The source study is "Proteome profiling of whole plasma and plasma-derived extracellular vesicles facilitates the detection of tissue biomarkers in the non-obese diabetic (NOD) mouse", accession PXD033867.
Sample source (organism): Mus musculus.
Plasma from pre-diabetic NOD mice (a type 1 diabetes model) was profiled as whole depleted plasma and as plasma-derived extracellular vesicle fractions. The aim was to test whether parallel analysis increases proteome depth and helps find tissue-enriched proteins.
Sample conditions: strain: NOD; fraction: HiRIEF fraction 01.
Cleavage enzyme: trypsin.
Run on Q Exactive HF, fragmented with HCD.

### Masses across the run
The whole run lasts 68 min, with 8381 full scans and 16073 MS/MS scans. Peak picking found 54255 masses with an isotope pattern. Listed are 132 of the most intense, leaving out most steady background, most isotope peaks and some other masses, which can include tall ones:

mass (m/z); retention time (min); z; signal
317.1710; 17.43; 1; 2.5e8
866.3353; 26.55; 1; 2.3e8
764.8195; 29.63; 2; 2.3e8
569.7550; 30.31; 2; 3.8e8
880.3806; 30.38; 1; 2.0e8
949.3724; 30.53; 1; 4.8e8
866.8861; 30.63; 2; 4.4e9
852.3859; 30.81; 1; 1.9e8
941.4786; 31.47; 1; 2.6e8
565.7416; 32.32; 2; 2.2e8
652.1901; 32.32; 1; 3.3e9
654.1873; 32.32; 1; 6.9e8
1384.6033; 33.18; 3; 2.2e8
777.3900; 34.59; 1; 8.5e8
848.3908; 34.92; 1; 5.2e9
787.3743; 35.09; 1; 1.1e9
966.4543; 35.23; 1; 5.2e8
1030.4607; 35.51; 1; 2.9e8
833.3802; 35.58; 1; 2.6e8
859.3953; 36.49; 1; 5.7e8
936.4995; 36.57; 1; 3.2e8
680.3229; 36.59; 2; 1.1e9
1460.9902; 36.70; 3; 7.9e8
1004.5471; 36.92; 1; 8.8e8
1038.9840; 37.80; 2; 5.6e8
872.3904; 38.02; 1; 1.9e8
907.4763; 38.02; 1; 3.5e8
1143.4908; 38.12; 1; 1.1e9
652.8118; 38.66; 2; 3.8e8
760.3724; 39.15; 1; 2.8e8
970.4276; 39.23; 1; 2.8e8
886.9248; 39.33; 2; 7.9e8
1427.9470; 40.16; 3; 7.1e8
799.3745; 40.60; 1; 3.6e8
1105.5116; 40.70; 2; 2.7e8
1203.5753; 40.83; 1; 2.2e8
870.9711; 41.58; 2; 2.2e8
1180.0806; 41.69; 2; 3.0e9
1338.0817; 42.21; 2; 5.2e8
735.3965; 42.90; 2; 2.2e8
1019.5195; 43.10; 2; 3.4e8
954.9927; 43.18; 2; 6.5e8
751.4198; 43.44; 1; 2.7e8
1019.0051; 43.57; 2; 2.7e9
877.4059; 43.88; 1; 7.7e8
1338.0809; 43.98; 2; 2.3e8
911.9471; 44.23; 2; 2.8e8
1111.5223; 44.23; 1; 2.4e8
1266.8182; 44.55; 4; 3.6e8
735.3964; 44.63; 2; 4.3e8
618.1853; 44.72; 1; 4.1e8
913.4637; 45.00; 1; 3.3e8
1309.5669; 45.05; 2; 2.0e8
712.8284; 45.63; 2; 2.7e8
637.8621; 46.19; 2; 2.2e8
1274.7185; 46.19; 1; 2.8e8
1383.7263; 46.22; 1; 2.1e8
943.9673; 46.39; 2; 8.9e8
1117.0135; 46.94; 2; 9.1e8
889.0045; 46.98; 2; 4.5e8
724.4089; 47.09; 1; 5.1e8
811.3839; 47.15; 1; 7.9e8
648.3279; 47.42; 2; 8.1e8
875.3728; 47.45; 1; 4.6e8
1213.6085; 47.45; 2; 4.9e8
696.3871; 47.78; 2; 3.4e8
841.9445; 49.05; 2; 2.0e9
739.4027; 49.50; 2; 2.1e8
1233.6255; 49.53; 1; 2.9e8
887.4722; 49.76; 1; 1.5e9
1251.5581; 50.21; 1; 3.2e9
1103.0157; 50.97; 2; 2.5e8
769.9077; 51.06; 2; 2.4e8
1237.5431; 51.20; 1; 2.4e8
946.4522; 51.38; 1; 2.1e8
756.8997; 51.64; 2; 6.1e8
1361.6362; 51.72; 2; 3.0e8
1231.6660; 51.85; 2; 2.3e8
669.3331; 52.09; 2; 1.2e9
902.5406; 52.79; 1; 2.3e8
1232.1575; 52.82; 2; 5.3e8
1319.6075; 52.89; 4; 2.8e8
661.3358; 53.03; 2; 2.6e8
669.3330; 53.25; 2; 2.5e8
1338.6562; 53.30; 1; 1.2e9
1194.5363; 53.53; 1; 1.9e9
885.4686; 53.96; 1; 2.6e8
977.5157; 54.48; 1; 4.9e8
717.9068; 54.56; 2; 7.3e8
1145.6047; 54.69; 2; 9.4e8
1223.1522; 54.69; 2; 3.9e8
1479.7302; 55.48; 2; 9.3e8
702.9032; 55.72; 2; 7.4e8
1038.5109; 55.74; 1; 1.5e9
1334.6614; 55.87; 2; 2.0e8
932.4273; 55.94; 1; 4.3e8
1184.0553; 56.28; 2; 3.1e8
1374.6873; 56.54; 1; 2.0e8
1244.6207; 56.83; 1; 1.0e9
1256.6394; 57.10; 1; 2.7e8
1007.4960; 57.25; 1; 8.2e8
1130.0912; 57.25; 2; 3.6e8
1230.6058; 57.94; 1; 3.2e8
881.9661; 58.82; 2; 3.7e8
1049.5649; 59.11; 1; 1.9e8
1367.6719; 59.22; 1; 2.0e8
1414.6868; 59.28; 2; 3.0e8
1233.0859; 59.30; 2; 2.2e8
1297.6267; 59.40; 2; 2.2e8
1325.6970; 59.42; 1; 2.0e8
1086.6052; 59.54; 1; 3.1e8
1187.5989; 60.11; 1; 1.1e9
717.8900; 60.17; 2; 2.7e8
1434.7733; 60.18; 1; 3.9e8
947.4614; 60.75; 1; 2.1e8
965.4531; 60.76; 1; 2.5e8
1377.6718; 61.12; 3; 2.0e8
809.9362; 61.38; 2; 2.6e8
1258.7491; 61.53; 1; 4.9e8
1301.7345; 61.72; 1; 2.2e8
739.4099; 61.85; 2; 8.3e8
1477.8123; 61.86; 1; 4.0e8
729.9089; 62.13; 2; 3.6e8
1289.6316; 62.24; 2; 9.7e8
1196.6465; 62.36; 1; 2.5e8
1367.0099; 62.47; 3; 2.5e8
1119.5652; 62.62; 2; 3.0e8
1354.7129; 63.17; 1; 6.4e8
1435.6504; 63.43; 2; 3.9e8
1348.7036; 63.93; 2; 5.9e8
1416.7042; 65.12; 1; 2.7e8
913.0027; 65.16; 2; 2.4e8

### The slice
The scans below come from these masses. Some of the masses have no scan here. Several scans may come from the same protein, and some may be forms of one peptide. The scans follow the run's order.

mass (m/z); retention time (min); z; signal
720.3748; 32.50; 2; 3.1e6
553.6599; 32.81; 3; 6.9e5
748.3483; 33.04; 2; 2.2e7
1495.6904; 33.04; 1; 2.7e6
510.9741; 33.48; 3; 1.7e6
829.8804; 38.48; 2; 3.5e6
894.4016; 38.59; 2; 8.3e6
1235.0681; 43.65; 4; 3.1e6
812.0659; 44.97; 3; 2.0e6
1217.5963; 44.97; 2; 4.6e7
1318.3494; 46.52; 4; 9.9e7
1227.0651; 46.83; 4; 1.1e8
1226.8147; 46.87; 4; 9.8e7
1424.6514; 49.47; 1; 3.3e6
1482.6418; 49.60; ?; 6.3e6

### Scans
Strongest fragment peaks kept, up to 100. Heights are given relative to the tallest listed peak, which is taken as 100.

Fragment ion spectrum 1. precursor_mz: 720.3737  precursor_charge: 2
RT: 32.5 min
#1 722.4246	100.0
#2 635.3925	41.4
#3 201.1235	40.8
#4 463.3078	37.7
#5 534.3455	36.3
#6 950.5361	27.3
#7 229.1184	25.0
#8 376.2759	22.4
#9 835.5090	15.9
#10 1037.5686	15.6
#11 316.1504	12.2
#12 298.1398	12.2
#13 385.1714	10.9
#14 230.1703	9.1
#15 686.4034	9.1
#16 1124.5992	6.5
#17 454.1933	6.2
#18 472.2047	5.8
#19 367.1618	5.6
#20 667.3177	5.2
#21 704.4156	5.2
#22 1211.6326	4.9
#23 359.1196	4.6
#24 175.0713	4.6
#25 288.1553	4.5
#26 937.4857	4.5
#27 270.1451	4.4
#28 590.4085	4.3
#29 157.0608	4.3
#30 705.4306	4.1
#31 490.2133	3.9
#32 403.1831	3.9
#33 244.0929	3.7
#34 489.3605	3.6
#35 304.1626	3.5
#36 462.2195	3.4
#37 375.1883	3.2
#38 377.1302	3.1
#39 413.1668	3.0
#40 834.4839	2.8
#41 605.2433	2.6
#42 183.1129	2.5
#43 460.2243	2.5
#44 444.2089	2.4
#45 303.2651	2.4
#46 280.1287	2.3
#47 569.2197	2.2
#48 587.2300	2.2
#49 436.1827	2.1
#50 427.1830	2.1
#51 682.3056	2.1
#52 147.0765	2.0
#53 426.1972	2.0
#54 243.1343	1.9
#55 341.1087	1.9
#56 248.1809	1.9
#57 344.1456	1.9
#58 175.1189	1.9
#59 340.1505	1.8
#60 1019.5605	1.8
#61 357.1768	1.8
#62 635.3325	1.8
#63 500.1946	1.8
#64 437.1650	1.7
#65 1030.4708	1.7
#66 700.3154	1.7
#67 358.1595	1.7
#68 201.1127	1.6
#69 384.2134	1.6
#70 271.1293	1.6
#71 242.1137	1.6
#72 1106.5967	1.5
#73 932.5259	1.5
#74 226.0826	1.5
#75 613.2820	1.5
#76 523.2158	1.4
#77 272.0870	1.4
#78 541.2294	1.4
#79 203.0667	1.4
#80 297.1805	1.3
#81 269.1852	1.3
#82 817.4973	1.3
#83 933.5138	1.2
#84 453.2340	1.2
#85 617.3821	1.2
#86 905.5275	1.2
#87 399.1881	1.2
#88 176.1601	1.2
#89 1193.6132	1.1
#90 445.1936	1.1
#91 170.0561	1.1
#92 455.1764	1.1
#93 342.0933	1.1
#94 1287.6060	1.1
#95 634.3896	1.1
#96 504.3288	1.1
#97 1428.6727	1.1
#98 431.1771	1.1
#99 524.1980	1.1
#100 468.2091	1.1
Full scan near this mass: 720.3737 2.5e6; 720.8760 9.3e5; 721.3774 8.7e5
Assignments: 147.0765 internal-SS-28, 157.0608 internal-SS-18, 175.0713 internal-SS, 201.1235 a2, 203.0667 internal-SD, 229.1184 b2, 230.1703 tag ion, 288.1553 a3, 298.1398 b3-18, 316.1504 b3, 375.1883 a4, 376.2759 y1, 377.1302 internal-SSSD, 385.1714 b4-18, 403.1831 b4, 462.2195 a5, 463.3078 y2, 472.2047 b5-18, 490.2133 b5, 534.3455 y3, 587.2300 b6-18, 605.2433 b6, 617.3821 y4-18, 635.3925 y4, 700.3154 b7-18, 704.4156 y5-18, 722.4246 y5, 817.4973 y6-18, 835.5090 y6, 932.5259 y7-18, 933.5138 y7-17, 950.5361 y7, 1019.5605 y8-18, 1037.5686 y8, 1106.5967 y9-18, 1124.5992 y9, 1193.6132 y10-18, 1211.6326 y10
Best match: DLSSSDLSTASK[+229.1629] [99%]
From: Pregnancy zone protein (Pzp, Q61838)

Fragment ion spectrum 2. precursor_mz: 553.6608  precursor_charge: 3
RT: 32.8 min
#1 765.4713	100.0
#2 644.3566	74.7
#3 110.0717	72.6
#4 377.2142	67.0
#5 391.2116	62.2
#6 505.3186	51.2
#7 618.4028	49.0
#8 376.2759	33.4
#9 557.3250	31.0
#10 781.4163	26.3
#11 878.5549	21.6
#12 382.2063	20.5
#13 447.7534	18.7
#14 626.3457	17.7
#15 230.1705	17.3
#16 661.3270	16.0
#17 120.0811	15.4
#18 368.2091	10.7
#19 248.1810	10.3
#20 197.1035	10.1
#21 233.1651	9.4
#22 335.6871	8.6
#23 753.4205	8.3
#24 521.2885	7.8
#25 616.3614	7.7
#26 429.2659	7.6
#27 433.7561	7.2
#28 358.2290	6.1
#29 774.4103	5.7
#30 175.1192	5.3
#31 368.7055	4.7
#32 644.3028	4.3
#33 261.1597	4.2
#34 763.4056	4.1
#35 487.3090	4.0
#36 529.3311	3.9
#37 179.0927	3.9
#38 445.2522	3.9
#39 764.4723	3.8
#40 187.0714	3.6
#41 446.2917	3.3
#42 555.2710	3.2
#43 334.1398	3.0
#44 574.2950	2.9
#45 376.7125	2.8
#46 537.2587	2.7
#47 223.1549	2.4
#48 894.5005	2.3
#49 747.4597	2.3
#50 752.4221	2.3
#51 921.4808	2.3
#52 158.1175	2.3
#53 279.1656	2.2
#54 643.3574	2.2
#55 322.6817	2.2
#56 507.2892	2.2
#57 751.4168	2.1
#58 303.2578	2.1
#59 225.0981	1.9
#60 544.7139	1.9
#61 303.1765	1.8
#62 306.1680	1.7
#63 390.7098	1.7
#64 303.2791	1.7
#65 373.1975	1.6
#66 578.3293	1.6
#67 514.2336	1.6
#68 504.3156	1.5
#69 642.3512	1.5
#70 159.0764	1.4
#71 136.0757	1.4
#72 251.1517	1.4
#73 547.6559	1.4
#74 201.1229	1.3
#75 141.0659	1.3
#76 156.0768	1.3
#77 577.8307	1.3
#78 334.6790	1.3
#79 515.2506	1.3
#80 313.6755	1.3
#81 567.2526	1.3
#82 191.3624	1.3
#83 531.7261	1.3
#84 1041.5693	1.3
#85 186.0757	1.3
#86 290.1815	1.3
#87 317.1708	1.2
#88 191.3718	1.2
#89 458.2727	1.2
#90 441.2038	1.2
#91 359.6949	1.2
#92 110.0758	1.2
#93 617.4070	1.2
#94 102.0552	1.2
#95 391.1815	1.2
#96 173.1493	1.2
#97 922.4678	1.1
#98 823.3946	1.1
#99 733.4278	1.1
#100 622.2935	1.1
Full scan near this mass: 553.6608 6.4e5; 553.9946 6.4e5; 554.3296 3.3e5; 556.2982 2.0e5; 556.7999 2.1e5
Assignments: 102.0552 Imm-E, 110.0717 Imm-H, 120.0811 Imm-F, 197.1035 internal-SH-28, 223.1549 internal-HI-28, 225.0981 internal-SH, 230.1705 tag ion, 233.1651 internal-IF-28, 251.1517 internal-HI, 261.1597 internal-IF, 358.2290 b1, 376.2759 y1, 382.2063 b5-18^2, 391.2116 b5^2, 429.2659 b2, 447.7534 b6^2, 487.3090 y2-18, 505.3186 y2, 521.2885 b7^2, 529.3311 a3, 547.6559 parent-18^3, 557.3250 b3, 577.8307 b8^2, 578.3293 b8^2 M+1, 616.3614 a4, 618.4028 y3, 626.3457 b4-18, 642.3512 b9^2, 644.3566 b4, 747.4597 y4-18, 753.4205 a5, 763.4056 b5-18, 765.4713 y4, 781.4163 b5, 878.5549 y5, 894.5005 b6, 1041.5693 b7
Best match: [+229.1629]-QAQSHIFIEK[+229.1629] [99%]
From: Pregnancy zone protein (Pzp, Q61838)

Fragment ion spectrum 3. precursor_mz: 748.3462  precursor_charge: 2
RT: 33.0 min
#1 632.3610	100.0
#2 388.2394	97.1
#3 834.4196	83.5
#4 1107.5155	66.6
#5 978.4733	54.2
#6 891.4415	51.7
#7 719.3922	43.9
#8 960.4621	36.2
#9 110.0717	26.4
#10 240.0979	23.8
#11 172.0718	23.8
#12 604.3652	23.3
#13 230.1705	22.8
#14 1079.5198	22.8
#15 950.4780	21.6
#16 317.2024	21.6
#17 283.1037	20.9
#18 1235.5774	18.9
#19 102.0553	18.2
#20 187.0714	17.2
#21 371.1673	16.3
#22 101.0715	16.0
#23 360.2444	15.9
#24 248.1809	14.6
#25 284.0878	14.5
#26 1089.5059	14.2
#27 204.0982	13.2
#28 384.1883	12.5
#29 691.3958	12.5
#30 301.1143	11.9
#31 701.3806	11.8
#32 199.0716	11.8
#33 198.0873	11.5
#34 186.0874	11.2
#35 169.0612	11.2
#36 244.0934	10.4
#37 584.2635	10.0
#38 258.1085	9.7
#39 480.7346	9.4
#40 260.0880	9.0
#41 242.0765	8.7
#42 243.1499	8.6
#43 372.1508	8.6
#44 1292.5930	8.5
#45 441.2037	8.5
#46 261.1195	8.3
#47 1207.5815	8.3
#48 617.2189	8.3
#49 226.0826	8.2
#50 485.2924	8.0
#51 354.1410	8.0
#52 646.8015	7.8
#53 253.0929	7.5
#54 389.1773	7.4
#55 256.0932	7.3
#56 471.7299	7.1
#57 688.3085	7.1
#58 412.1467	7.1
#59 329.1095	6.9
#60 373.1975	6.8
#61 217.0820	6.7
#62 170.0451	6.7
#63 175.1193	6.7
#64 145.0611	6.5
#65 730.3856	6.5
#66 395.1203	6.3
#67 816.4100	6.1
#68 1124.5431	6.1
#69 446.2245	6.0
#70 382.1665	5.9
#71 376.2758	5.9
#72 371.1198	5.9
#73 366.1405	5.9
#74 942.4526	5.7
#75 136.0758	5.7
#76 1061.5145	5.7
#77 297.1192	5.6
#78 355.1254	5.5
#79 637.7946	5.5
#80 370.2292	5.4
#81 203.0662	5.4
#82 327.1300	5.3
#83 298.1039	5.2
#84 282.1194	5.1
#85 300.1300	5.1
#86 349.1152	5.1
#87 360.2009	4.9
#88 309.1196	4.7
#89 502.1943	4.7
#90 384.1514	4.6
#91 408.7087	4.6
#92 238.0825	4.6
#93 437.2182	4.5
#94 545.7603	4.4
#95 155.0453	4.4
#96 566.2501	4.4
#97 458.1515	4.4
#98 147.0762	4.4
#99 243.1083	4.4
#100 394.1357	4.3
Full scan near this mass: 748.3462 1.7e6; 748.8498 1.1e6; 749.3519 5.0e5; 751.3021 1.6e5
Assignments: 101.0715 Imm-Q, 102.0553 Imm-E, 145.0611 internal-GS, 172.0718 internal-GN, 186.0874 y2-18, 187.0714 y2-17, 199.0716 internal-SE-18, 203.0662 internal-SD, 204.0982 y2, 217.0820 internal-SE, 230.1705 tag ion, 240.0979 internal-EQ-18, 242.0765 internal-SDG-18, 243.1083 y3-18, 244.0934 y3-17, 258.1085 internal-EQ, 260.0880 internal-SDG, 261.1195 y3, 300.1300 internal-QGN, 317.2024 b1, 360.2444 a2, 370.2292 b2-18, 371.1673 y4-18, 372.1508 y4-17, 388.2394 b2, 389.1773 y4, 485.2924 b3, 604.3652 a4, 632.3610 b4, 691.3958 a5, 701.3806 b5-18, 719.3922 b5, 816.4100 b6-18, 834.4196 b6, 891.4415 b7, 950.4780 a8, 960.4621 b8-18, 978.4733 b8, 1079.5198 a9, 1089.5059 b9-18, 1107.5155 b9, 1207.5815 a10, 1235.5774 b10, 1292.5930 b11
Best match: [+229.1629]-SAPFSDGSEQGNA [99%]
From: Pregnancy zone protein (Pzp, Q61838)

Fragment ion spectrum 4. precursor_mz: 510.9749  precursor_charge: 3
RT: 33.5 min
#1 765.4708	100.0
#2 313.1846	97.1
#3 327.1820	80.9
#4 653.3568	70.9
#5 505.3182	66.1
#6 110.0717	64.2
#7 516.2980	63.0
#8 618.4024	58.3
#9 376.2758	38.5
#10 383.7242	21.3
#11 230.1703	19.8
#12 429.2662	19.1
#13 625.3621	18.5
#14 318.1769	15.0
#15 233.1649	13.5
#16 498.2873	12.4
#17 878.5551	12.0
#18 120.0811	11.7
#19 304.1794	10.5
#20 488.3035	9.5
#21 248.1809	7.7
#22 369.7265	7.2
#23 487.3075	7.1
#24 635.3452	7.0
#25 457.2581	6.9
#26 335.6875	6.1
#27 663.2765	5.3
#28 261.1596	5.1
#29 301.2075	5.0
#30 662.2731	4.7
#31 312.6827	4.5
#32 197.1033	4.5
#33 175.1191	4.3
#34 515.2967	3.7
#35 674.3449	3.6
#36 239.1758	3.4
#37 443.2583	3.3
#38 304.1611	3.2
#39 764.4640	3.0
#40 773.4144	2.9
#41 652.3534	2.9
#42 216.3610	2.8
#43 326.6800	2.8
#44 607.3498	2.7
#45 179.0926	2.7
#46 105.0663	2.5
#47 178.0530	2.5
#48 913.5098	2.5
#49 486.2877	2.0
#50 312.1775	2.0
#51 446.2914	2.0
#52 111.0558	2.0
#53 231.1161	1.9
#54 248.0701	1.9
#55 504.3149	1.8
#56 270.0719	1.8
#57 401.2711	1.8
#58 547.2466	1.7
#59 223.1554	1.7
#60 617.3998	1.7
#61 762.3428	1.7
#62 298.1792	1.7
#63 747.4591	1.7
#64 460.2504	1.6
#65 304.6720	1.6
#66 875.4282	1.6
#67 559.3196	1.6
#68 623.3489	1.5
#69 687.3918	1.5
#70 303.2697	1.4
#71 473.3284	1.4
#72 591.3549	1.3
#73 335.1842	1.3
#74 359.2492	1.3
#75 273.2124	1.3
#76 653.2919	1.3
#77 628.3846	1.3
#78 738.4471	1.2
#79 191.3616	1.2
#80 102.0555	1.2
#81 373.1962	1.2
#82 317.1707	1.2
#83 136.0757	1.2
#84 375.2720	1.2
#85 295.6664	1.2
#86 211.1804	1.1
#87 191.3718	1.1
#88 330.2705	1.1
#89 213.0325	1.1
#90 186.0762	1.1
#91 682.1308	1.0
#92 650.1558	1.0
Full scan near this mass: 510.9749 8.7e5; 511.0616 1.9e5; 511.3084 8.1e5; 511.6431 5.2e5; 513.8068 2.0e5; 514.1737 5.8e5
Against scan 2, this peptide measures about 128.06 Da lighter. Recurring here: that scan's y1, y2, y3, y4 and y5. Shifted by that mass, divided by the ion's charge: scan 2's b2 to 301.2075 (b1 here), b3 to 429.2662 (b2 here), b4 to 516.2980 (b3 here), b5 to 653.3568 (b4 here), b5^2 to 327.1820 (b4^2 here).
Assignments: 102.0555 Imm-E, 110.0717 Imm-H, 120.0811 Imm-F, 230.1703 tag ion, 233.1649 internal-IF-28, 261.1596 internal-IF, 273.2124 a1, 301.2075 b1, 318.1769 b4-18^2, 327.1820 b4^2, 359.2492 y1-17, 376.2758 y1, 383.7242 b5^2, 401.2711 a2, 429.2662 b2, 457.2581 b6^2, 487.3075 y2-18, 488.3035 a3, 498.2873 b3-18, 505.3182 y2, 516.2980 b3, 618.4024 y3, 625.3621 a4, 635.3452 b4-18, 653.3568 b4, 747.4591 y4-18, 765.4708 y4, 878.5551 y5, 913.5098 b6
Best match: [+229.1629]-AQSHIFIEK[+229.1629] [99%]
From: Pregnancy zone protein (Pzp, Q61838)

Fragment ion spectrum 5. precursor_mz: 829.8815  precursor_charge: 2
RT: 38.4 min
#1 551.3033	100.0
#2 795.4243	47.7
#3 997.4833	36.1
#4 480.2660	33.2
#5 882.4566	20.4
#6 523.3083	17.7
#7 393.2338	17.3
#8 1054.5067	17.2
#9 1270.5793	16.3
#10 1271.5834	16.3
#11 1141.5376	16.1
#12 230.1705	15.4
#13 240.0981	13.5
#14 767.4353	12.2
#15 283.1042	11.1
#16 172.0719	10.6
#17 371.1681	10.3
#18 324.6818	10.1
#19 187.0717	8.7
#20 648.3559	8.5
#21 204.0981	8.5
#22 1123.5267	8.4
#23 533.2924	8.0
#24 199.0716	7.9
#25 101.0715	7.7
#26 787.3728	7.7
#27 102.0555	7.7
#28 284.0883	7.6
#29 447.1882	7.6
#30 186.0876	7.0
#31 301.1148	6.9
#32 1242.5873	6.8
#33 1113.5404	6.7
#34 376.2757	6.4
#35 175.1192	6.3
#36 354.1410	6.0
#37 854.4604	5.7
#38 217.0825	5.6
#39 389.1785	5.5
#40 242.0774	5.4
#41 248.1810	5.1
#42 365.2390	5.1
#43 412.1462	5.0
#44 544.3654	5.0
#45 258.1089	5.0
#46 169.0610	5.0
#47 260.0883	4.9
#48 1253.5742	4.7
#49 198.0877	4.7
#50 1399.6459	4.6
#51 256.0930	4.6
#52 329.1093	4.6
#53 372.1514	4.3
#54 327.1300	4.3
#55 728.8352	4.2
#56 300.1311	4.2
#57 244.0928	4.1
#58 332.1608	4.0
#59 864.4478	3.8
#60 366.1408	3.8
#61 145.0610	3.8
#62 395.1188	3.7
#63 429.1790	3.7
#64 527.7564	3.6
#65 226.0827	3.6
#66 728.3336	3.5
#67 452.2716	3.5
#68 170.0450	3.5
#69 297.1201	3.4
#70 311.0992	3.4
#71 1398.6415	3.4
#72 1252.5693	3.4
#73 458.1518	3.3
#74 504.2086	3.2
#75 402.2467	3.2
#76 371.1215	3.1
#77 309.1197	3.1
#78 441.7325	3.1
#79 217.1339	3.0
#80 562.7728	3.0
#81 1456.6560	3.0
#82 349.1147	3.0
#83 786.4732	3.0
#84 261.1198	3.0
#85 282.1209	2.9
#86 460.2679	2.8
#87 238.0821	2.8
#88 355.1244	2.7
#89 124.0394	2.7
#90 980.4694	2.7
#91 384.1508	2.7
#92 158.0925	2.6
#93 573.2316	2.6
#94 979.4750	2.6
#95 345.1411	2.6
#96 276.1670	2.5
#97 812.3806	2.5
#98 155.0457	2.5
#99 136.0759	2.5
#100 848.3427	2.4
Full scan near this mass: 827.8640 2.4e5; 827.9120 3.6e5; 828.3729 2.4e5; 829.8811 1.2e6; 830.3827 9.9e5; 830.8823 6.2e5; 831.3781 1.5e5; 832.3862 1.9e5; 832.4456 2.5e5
Compared with scan 3, the neutral mass is about 163.07 Da heavier. The peaks in common include scan 3's y2, y3 and y4. Moved by the same mass: scan 3's b1 to 480.2660 (b2 here), b2 to 551.3033 (b3 here), b3 to 648.3559 (b4 here), b4 to 795.4243 (b5 here), b5 to 882.4566 (b6 here).
Assignments: 101.0715 Imm-Q, 102.0555 Imm-E, 136.0759 Imm-Y, 145.0610 internal-GS, 172.0719 internal-GN, 186.0876 y2-18, 187.0717 y2-17, 199.0716 internal-SE-18, 204.0981 y2, 217.0825 internal-SE, 230.1705 tag ion, 240.0981 internal-EQ-18, 242.0774 internal-SDG-18, 244.0928 y3-17, 258.1089 internal-EQ, 260.0883 internal-SDG, 261.1198 y3, 300.1311 internal-QGN, 327.1300 internal-SEQ-18, 332.1608 internal-PFS, 345.1411 internal-SEQ, 365.2390 a1, 371.1681 y4-18, 372.1514 y4-17, 389.1785 y4, 393.2338 b1, 447.1882 internal-PFSD, 452.2716 a2, 480.2660 b2, 504.2086 internal-PFSDG, 523.3083 a3, 533.2924 b3-18, 551.3033 b3, 648.3559 b4, 795.4243 b5, 854.4604 a6, 864.4478 b6-18, 882.4566 b6, 979.4750 b7-18, 997.4833 b7, 1054.5067 b8, 1113.5404 a9, 1123.5267 b9-18, 1141.5376 b9, 1242.5873 a10, 1252.5693 b10-18, 1253.5742 b10-18 M+1, 1270.5793 b10, 1271.5834 b10 M+1, 1398.6415 b11, 1399.6459 b11 M+1
Best match: [+229.1629]-YSAPFSDGSEQGNA [99%]
From: Pregnancy zone protein (Pzp, Q61838)

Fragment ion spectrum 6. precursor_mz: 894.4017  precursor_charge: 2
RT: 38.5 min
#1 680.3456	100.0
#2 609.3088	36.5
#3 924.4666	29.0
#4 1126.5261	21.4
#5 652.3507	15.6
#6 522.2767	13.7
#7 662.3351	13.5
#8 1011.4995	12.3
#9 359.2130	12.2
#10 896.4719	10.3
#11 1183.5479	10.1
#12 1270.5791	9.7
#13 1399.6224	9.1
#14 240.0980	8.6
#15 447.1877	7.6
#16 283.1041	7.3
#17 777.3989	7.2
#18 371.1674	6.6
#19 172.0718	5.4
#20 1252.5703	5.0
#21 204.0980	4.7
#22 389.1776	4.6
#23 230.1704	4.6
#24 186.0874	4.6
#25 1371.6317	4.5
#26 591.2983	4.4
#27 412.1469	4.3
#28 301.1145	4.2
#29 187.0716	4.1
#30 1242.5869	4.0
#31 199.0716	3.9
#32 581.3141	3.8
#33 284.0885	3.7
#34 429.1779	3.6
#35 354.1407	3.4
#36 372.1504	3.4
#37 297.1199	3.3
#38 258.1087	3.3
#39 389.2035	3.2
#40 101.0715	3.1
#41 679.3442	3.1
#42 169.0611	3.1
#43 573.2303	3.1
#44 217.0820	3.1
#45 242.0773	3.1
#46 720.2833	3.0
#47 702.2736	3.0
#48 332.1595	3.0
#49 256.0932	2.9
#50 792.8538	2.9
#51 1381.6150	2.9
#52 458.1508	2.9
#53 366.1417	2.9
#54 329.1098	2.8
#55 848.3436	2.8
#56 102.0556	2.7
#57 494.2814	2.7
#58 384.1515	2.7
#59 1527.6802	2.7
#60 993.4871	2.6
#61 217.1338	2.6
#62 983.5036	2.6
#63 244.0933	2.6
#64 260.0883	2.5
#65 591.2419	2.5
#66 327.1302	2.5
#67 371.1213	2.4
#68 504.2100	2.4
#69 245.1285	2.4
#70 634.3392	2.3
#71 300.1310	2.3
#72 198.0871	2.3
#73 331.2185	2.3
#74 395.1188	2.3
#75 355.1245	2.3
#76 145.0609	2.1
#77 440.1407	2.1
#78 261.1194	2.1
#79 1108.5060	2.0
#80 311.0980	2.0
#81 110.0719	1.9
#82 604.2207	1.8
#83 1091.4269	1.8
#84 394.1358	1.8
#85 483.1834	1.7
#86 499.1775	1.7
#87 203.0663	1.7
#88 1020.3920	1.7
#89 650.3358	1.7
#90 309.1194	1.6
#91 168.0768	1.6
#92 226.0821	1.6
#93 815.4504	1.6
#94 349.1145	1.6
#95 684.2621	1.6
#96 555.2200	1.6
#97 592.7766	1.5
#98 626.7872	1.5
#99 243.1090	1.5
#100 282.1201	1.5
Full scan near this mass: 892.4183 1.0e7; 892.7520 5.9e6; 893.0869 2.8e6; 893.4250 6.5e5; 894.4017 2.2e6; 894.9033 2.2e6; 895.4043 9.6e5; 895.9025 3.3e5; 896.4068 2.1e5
Compared with scan 5, the neutral mass is about 129.04 Da heavier. Shared peaks include scan 5's y2, y3 and y4. Shifted by that mass: scan 5's b1 to 522.2767 (b2 here), b2 to 609.3088 (b3 here), b3 to 680.3456 (b4 here), b4 to 777.3989 (b5 here), b5 to 924.4666 (b6 here).
Assignments: 101.0715 Imm-Q, 102.0556 Imm-E, 145.0609 internal-GS, 172.0718 internal-GN, 186.0874 y2-18, 187.0716 y2-17, 199.0716 internal-SE-18, 203.0663 internal-SD, 204.0980 y2, 217.0820 internal-SE, 217.1338 internal-PF-28, 230.1704 tag ion, 240.0980 internal-EQ-18, 242.0773 internal-SDG-18, 243.1090 y3-18, 244.0933 y3-17, 245.1285 internal-PF, 258.1087 internal-EQ, 260.0883 internal-SDG, 261.1194 y3, 300.1310 internal-QGN, 331.2185 a1, 332.1595 internal-PFS, 359.2130 b1, 371.1674 y4-18, 372.1504 y4-17, 389.1776 y4, 447.1877 internal-PFSD, 494.2814 a2, 504.2100 internal-PFSDG, 522.2767 b2, 581.3141 a3, 591.2419 internal-PFSDGS, 591.2983 b3-18, 609.3088 b3, 652.3507 a4, 662.3351 b4-18, 680.3456 b4, 777.3989 b5, 896.4719 a6, 924.4666 b6, 983.5036 a7, 993.4871 b7-18, 1011.4995 b7, 1091.4269 y11-17, 1108.5060 b8-18, 1126.5261 b8, 1183.5479 b9, 1242.5869 a10, 1252.5703 b10-18, 1270.5791 b10, 1371.6317 a11, 1381.6150 b11-18, 1399.6224 b11, 1527.6802 b12
Best match: [+229.1629]-EYSAPFSDGSEQGNA [99%]
From: Pregnancy zone protein (Pzp, Q61838)

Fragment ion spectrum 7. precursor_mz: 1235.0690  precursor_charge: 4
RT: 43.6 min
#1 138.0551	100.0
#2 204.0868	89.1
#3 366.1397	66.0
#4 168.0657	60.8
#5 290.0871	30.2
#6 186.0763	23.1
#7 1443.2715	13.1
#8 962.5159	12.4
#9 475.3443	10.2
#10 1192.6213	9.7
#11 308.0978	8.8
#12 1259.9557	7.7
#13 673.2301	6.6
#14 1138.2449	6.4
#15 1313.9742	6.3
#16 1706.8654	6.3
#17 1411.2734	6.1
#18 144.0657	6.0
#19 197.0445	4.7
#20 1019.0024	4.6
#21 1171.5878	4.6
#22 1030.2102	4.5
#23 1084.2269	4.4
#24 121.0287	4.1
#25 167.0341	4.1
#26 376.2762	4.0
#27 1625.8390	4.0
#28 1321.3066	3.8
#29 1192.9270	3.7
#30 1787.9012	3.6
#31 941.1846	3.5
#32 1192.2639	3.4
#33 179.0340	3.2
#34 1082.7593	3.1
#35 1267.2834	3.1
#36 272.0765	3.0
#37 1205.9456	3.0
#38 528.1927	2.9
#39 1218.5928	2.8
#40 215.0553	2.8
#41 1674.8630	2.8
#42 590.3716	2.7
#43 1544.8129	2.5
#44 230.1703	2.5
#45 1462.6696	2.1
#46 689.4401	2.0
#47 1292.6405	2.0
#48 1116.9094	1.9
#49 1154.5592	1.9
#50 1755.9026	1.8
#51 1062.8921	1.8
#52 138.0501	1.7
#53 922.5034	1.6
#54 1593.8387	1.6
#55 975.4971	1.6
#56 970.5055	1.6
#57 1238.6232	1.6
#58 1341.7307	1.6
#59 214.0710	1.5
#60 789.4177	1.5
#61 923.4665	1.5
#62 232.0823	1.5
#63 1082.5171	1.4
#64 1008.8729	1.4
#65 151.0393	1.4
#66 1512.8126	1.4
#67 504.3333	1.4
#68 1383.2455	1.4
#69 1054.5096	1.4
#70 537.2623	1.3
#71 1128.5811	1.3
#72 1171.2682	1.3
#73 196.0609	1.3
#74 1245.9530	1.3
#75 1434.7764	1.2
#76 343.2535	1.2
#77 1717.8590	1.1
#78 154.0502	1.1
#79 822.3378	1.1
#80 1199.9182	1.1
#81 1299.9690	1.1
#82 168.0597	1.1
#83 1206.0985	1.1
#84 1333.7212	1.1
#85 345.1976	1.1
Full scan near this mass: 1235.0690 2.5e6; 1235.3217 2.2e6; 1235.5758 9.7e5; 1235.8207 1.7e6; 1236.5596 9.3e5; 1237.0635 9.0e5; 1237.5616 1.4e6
Assignments: 138.0551 HexNAc fragment, 144.0657 HexNAc fragment, 168.0657 HexNAc-2H2O, 186.0763 HexNAc-H2O, 204.0868 HexNAc, 230.1703 tag ion, 290.0871 NeuGc-H2O, 308.0978 NeuGc, 343.2535 b1, 366.1397 HexHexNAc, 376.2762 y1, 475.3443 y2, 528.1927 Hex2HexNAc, 590.3716 y3, 689.4401 y4, 962.5159 Y1^3, 1030.2102 Y2^3, 1084.2269 Y3^3, 1138.2449 Y4^3, 1192.2639 Y5^3, 1341.7307 Y0^2, 1443.2715 Y1^2, 1544.8129 Y2^2, 1625.8390 Y3^2, 1706.8654 Y4^2, 1787.9012 Y5^2
Best match: [+229.1629]-IN[+2253.7776]VSYTGERPSSNM[+15.9949]VIVDVK[+229.1629] isolated at M+1 [90%]
From: Pregnancy zone protein (Pzp, Q61838)

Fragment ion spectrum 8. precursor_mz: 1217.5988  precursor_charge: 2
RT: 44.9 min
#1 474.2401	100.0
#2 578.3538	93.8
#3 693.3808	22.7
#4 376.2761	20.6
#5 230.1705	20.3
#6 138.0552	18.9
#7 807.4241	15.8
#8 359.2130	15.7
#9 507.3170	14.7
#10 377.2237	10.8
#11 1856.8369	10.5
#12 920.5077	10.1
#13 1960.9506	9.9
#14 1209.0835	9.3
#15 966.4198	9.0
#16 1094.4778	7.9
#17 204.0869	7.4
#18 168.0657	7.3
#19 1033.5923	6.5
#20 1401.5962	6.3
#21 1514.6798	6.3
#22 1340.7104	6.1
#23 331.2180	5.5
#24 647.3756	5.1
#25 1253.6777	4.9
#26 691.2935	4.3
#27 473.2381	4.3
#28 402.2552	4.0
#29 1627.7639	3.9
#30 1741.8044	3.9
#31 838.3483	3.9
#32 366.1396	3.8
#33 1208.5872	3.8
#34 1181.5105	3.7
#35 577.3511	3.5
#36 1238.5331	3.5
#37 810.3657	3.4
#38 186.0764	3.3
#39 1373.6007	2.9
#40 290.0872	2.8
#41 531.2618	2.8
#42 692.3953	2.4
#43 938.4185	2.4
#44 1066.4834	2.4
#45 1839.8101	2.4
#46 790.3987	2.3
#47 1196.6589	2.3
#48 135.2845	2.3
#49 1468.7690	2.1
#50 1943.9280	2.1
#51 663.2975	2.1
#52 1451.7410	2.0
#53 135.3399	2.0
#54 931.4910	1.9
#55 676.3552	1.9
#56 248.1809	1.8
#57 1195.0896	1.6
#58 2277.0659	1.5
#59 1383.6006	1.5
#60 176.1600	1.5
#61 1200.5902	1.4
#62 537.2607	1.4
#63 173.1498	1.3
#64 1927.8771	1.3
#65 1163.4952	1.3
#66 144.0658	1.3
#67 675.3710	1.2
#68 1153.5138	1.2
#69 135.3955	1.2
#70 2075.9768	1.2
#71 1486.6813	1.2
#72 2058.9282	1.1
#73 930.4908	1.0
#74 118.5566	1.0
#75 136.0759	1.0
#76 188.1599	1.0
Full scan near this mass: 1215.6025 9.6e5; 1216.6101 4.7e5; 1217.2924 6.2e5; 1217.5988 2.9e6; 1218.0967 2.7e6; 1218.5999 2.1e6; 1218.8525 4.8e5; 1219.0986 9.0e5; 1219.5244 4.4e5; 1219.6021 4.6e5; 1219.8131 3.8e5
Assignments: 136.0759 Imm-Y, 230.1705 tag ion, 331.2180 a1, 359.2130 b1, 376.2761 y1, 474.2401 b2, 507.3170 y2, 531.2618 b3, 578.3538 y3, 663.2975 a4, 675.3710 y4-18, 676.3552 y4-17, 691.2935 b4, 693.3808 y4, 790.3987 y5-17, 807.4241 y5, 920.5077 y6, 938.4185 a6, 966.4198 b6, 1033.5923 y7, 1066.4834 a7, 1094.4778 b7, 1153.5138 a8, 1163.4952 b8-18, 1181.5105 b8, 1196.6589 y8, 1208.5872 parent-18^2, 1209.0835 parent-17^2, 1238.5331 b9, 1253.6777 y9, 1340.7104 y10, 1373.6007 a10, 1401.5962 b10, 1451.7410 y11-17, 1468.7690 y11, 1486.6813 a11, 1514.6798 b11, 1627.7639 b12, 1741.8044 b13, 1839.8101 b14-17, 1856.8369 b14, 1927.8771 b15, 1943.9280 y15-17, 1960.9506 y15, 2058.9282 b16, 2075.9768 y16
Best match: [+229.1629]-EN[+0.9840]GC[+57.0215]FQQSGYLLNN[+0.9840]AMK[+229.1629] [99%]
From: Pregnancy zone protein (Pzp, Q61838)

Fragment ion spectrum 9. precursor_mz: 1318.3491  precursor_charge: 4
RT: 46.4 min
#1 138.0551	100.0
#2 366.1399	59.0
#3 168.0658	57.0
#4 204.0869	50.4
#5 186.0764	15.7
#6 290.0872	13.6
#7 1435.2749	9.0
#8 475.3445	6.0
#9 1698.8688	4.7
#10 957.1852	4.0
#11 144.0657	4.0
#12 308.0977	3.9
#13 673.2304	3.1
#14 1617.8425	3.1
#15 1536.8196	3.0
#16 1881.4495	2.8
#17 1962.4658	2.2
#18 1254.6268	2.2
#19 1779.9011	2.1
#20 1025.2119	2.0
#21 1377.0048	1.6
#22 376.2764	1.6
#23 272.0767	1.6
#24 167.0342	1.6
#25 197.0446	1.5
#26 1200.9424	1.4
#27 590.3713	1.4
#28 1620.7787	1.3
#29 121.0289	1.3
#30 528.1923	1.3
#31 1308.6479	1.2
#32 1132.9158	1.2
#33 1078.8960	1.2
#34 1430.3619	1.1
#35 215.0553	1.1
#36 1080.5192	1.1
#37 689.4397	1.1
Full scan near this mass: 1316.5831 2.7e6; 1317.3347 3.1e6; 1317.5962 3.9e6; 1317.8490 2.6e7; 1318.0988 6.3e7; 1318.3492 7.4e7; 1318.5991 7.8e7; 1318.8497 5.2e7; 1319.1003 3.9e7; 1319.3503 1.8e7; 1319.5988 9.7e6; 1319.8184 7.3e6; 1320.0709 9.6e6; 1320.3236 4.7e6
Assignments: 138.0551 HexNAc fragment, 144.0657 HexNAc fragment, 168.0658 HexNAc-2H2O, 186.0764 HexNAc-H2O, 204.0869 HexNAc, 290.0872 NeuGc-H2O, 308.0977 NeuGc, 366.1399 HexHexNAc, 376.2764 y1, 475.3445 y2, 528.1923 Hex2HexNAc, 590.3713 y3, 689.4397 y4, 957.1852 Y1^3, 1078.8960 Y3^3, 1132.9158 Y4^3, 1435.2749 Y1^2, 1536.8196 Y2^2, 1617.8425 Y3^2, 1698.8688 Y4^2, 1779.9011 Y5^2
Best match: [+229.1629]-IN[+2601.8945]VSYTGERPSSNMVIVDVK[+229.1629] isolated at M+2 [90%]
From: Pregnancy zone protein (Pzp, Q61838)

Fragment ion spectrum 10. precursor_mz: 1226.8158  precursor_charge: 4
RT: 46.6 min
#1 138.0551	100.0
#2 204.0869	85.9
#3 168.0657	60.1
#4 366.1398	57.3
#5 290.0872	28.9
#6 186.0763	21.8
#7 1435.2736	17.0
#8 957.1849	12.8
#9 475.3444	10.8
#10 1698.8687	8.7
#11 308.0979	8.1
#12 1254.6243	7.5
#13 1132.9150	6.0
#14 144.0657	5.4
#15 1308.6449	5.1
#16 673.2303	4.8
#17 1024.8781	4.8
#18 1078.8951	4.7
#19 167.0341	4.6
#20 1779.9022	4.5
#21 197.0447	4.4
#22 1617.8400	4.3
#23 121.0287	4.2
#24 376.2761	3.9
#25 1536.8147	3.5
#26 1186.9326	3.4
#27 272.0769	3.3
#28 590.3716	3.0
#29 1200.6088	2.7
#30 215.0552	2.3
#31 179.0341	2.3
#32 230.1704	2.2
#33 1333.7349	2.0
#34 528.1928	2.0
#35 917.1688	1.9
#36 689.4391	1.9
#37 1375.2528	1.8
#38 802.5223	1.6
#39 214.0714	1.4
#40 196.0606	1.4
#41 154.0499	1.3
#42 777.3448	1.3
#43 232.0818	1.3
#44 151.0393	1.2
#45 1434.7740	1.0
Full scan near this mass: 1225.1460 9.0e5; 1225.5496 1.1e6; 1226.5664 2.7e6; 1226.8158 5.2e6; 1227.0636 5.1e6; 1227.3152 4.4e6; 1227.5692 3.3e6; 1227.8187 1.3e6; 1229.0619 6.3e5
Assignments: 138.0551 HexNAc fragment, 144.0657 HexNAc fragment, 168.0657 HexNAc-2H2O, 186.0763 HexNAc-H2O, 204.0869 HexNAc, 230.1704 tag ion, 290.0872 NeuGc-H2O, 308.0979 NeuGc, 366.1398 HexHexNAc, 376.2761 y1, 475.3444 y2, 528.1928 Hex2HexNAc, 590.3716 y3, 689.4391 y4, 802.5223 y5, 957.1849 Y1^3, 1024.8781 Y2^3, 1078.8951 Y3^3, 1132.9150 Y4^3, 1186.9326 Y5^3, 1333.7349 Y0^2, 1435.2736 Y1^2, 1536.8147 Y2^2, 1617.8400 Y3^2, 1698.8687 Y4^2, 1779.9022 Y5^2
Best match: [+229.1629]-IN[+2236.7623]VSYTGERPSSNMVIVDVK[+229.1629] isolated at M+1 [90%]
From: Pregnancy zone protein (Pzp, Q61838)

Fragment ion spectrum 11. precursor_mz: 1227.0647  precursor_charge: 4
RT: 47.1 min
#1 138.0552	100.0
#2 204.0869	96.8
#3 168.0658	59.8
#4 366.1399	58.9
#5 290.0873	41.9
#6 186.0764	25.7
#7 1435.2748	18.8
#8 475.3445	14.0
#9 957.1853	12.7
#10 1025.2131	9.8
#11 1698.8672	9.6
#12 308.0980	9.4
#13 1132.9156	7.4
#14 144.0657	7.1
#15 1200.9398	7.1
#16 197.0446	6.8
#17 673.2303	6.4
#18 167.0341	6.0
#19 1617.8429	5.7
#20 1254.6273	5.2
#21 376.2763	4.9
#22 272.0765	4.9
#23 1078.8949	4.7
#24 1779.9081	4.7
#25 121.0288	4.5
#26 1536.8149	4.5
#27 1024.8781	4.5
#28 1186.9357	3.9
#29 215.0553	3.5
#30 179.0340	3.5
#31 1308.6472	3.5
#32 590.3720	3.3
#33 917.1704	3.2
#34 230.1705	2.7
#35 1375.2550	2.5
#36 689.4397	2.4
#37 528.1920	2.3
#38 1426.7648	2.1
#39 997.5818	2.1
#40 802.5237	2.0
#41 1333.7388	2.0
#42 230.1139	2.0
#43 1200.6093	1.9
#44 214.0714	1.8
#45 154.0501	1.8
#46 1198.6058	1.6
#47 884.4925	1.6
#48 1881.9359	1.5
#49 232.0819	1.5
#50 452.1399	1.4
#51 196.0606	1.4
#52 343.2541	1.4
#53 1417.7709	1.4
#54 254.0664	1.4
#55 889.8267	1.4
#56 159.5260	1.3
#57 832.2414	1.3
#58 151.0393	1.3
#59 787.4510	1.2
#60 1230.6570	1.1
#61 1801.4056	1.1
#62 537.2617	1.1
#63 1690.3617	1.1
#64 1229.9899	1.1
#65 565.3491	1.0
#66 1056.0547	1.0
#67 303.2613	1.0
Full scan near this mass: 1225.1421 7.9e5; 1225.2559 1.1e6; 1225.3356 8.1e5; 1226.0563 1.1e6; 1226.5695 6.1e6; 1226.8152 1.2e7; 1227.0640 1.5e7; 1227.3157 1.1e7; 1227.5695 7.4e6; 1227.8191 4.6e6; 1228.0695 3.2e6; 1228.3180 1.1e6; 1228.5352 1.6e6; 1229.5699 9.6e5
Assignments: 138.0552 HexNAc fragment, 144.0657 HexNAc fragment, 168.0658 HexNAc-2H2O, 186.0764 HexNAc-H2O, 204.0869 HexNAc, 230.1705 tag ion, 290.0873 NeuGc-H2O, 308.0980 NeuGc, 343.2541 b1, 366.1399 HexHexNAc, 376.2763 y1, 475.3445 y2, 528.1920 Hex2HexNAc, 590.3720 y3, 689.4397 y4, 787.4510 y12^2, 802.5237 y5, 957.1853 Y1^3, 1024.8781 Y2^3, 1025.2131 Y2^3 M+1, 1056.0547 y17^2, 1078.8949 Y3^3, 1132.9156 Y4^3, 1186.9357 Y5^3, 1333.7388 Y0^2, 1435.2748 Y1^2, 1536.8149 Y2^2, 1617.8429 Y3^2, 1698.8672 Y4^2, 1779.9081 Y5^2
Best match: [+229.1629]-IN[+2236.7623]VSYTGERPSSNMVIVDVK[+229.1629] isolated at M+2 [90%]
From: Pregnancy zone protein (Pzp, Q61838)

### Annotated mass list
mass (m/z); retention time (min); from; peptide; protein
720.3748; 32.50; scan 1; DLSSSDLSTASK[+229.1629]; Pzp
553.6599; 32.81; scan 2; [+229.1629]-QAQSHIFIEK[+229.1629]; Pzp
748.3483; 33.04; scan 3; [+229.1629]-SAPFSDGSEQGNA; Pzp
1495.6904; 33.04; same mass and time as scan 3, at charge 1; [+229.1629]-SAPFSDGSEQGNA; Pzp
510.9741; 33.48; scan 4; [+229.1629]-AQSHIFIEK[+229.1629]; Pzp
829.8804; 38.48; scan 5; [+229.1629]-YSAPFSDGSEQGNA; Pzp
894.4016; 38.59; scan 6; [+229.1629]-EYSAPFSDGSEQGNA; Pzp
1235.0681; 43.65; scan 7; [+229.1629]-IN[+2253.7776]VSYTGERPSSNM[+15.9949]VIVDVK[+229.1629] isolated at M+1; Pzp
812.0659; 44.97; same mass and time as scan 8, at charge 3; [+229.1629]-EN[+0.9840]GC[+57.0215]FQQSGYLLNN[+0.9840]AMK[+229.1629]; Pzp
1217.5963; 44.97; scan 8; [+229.1629]-EN[+0.9840]GC[+57.0215]FQQSGYLLNN[+0.9840]AMK[+229.1629]; Pzp
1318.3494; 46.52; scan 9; [+229.1629]-IN[+2601.8945]VSYTGERPSSNMVIVDVK[+229.1629] isolated at M+2; Pzp
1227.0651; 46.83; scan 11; [+229.1629]-IN[+2236.7623]VSYTGERPSSNMVIVDVK[+229.1629] isolated at M+2; Pzp
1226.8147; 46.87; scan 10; [+229.1629]-IN[+2236.7623]VSYTGERPSSNMVIVDVK[+229.1629] isolated at M+1; Pzp
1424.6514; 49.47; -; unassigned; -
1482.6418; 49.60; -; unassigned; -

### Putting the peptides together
- Scans 1, 2, 3, 4, 5, 6, 7, 8, 9, 10 and 11: 8 peptides of Pregnancy zone protein (Pzp, Q61838). These scans cover residues 1064-1073, 1089-1105, 1240-1251, 1384-1403 and 1481-1495 of its 1495 residues.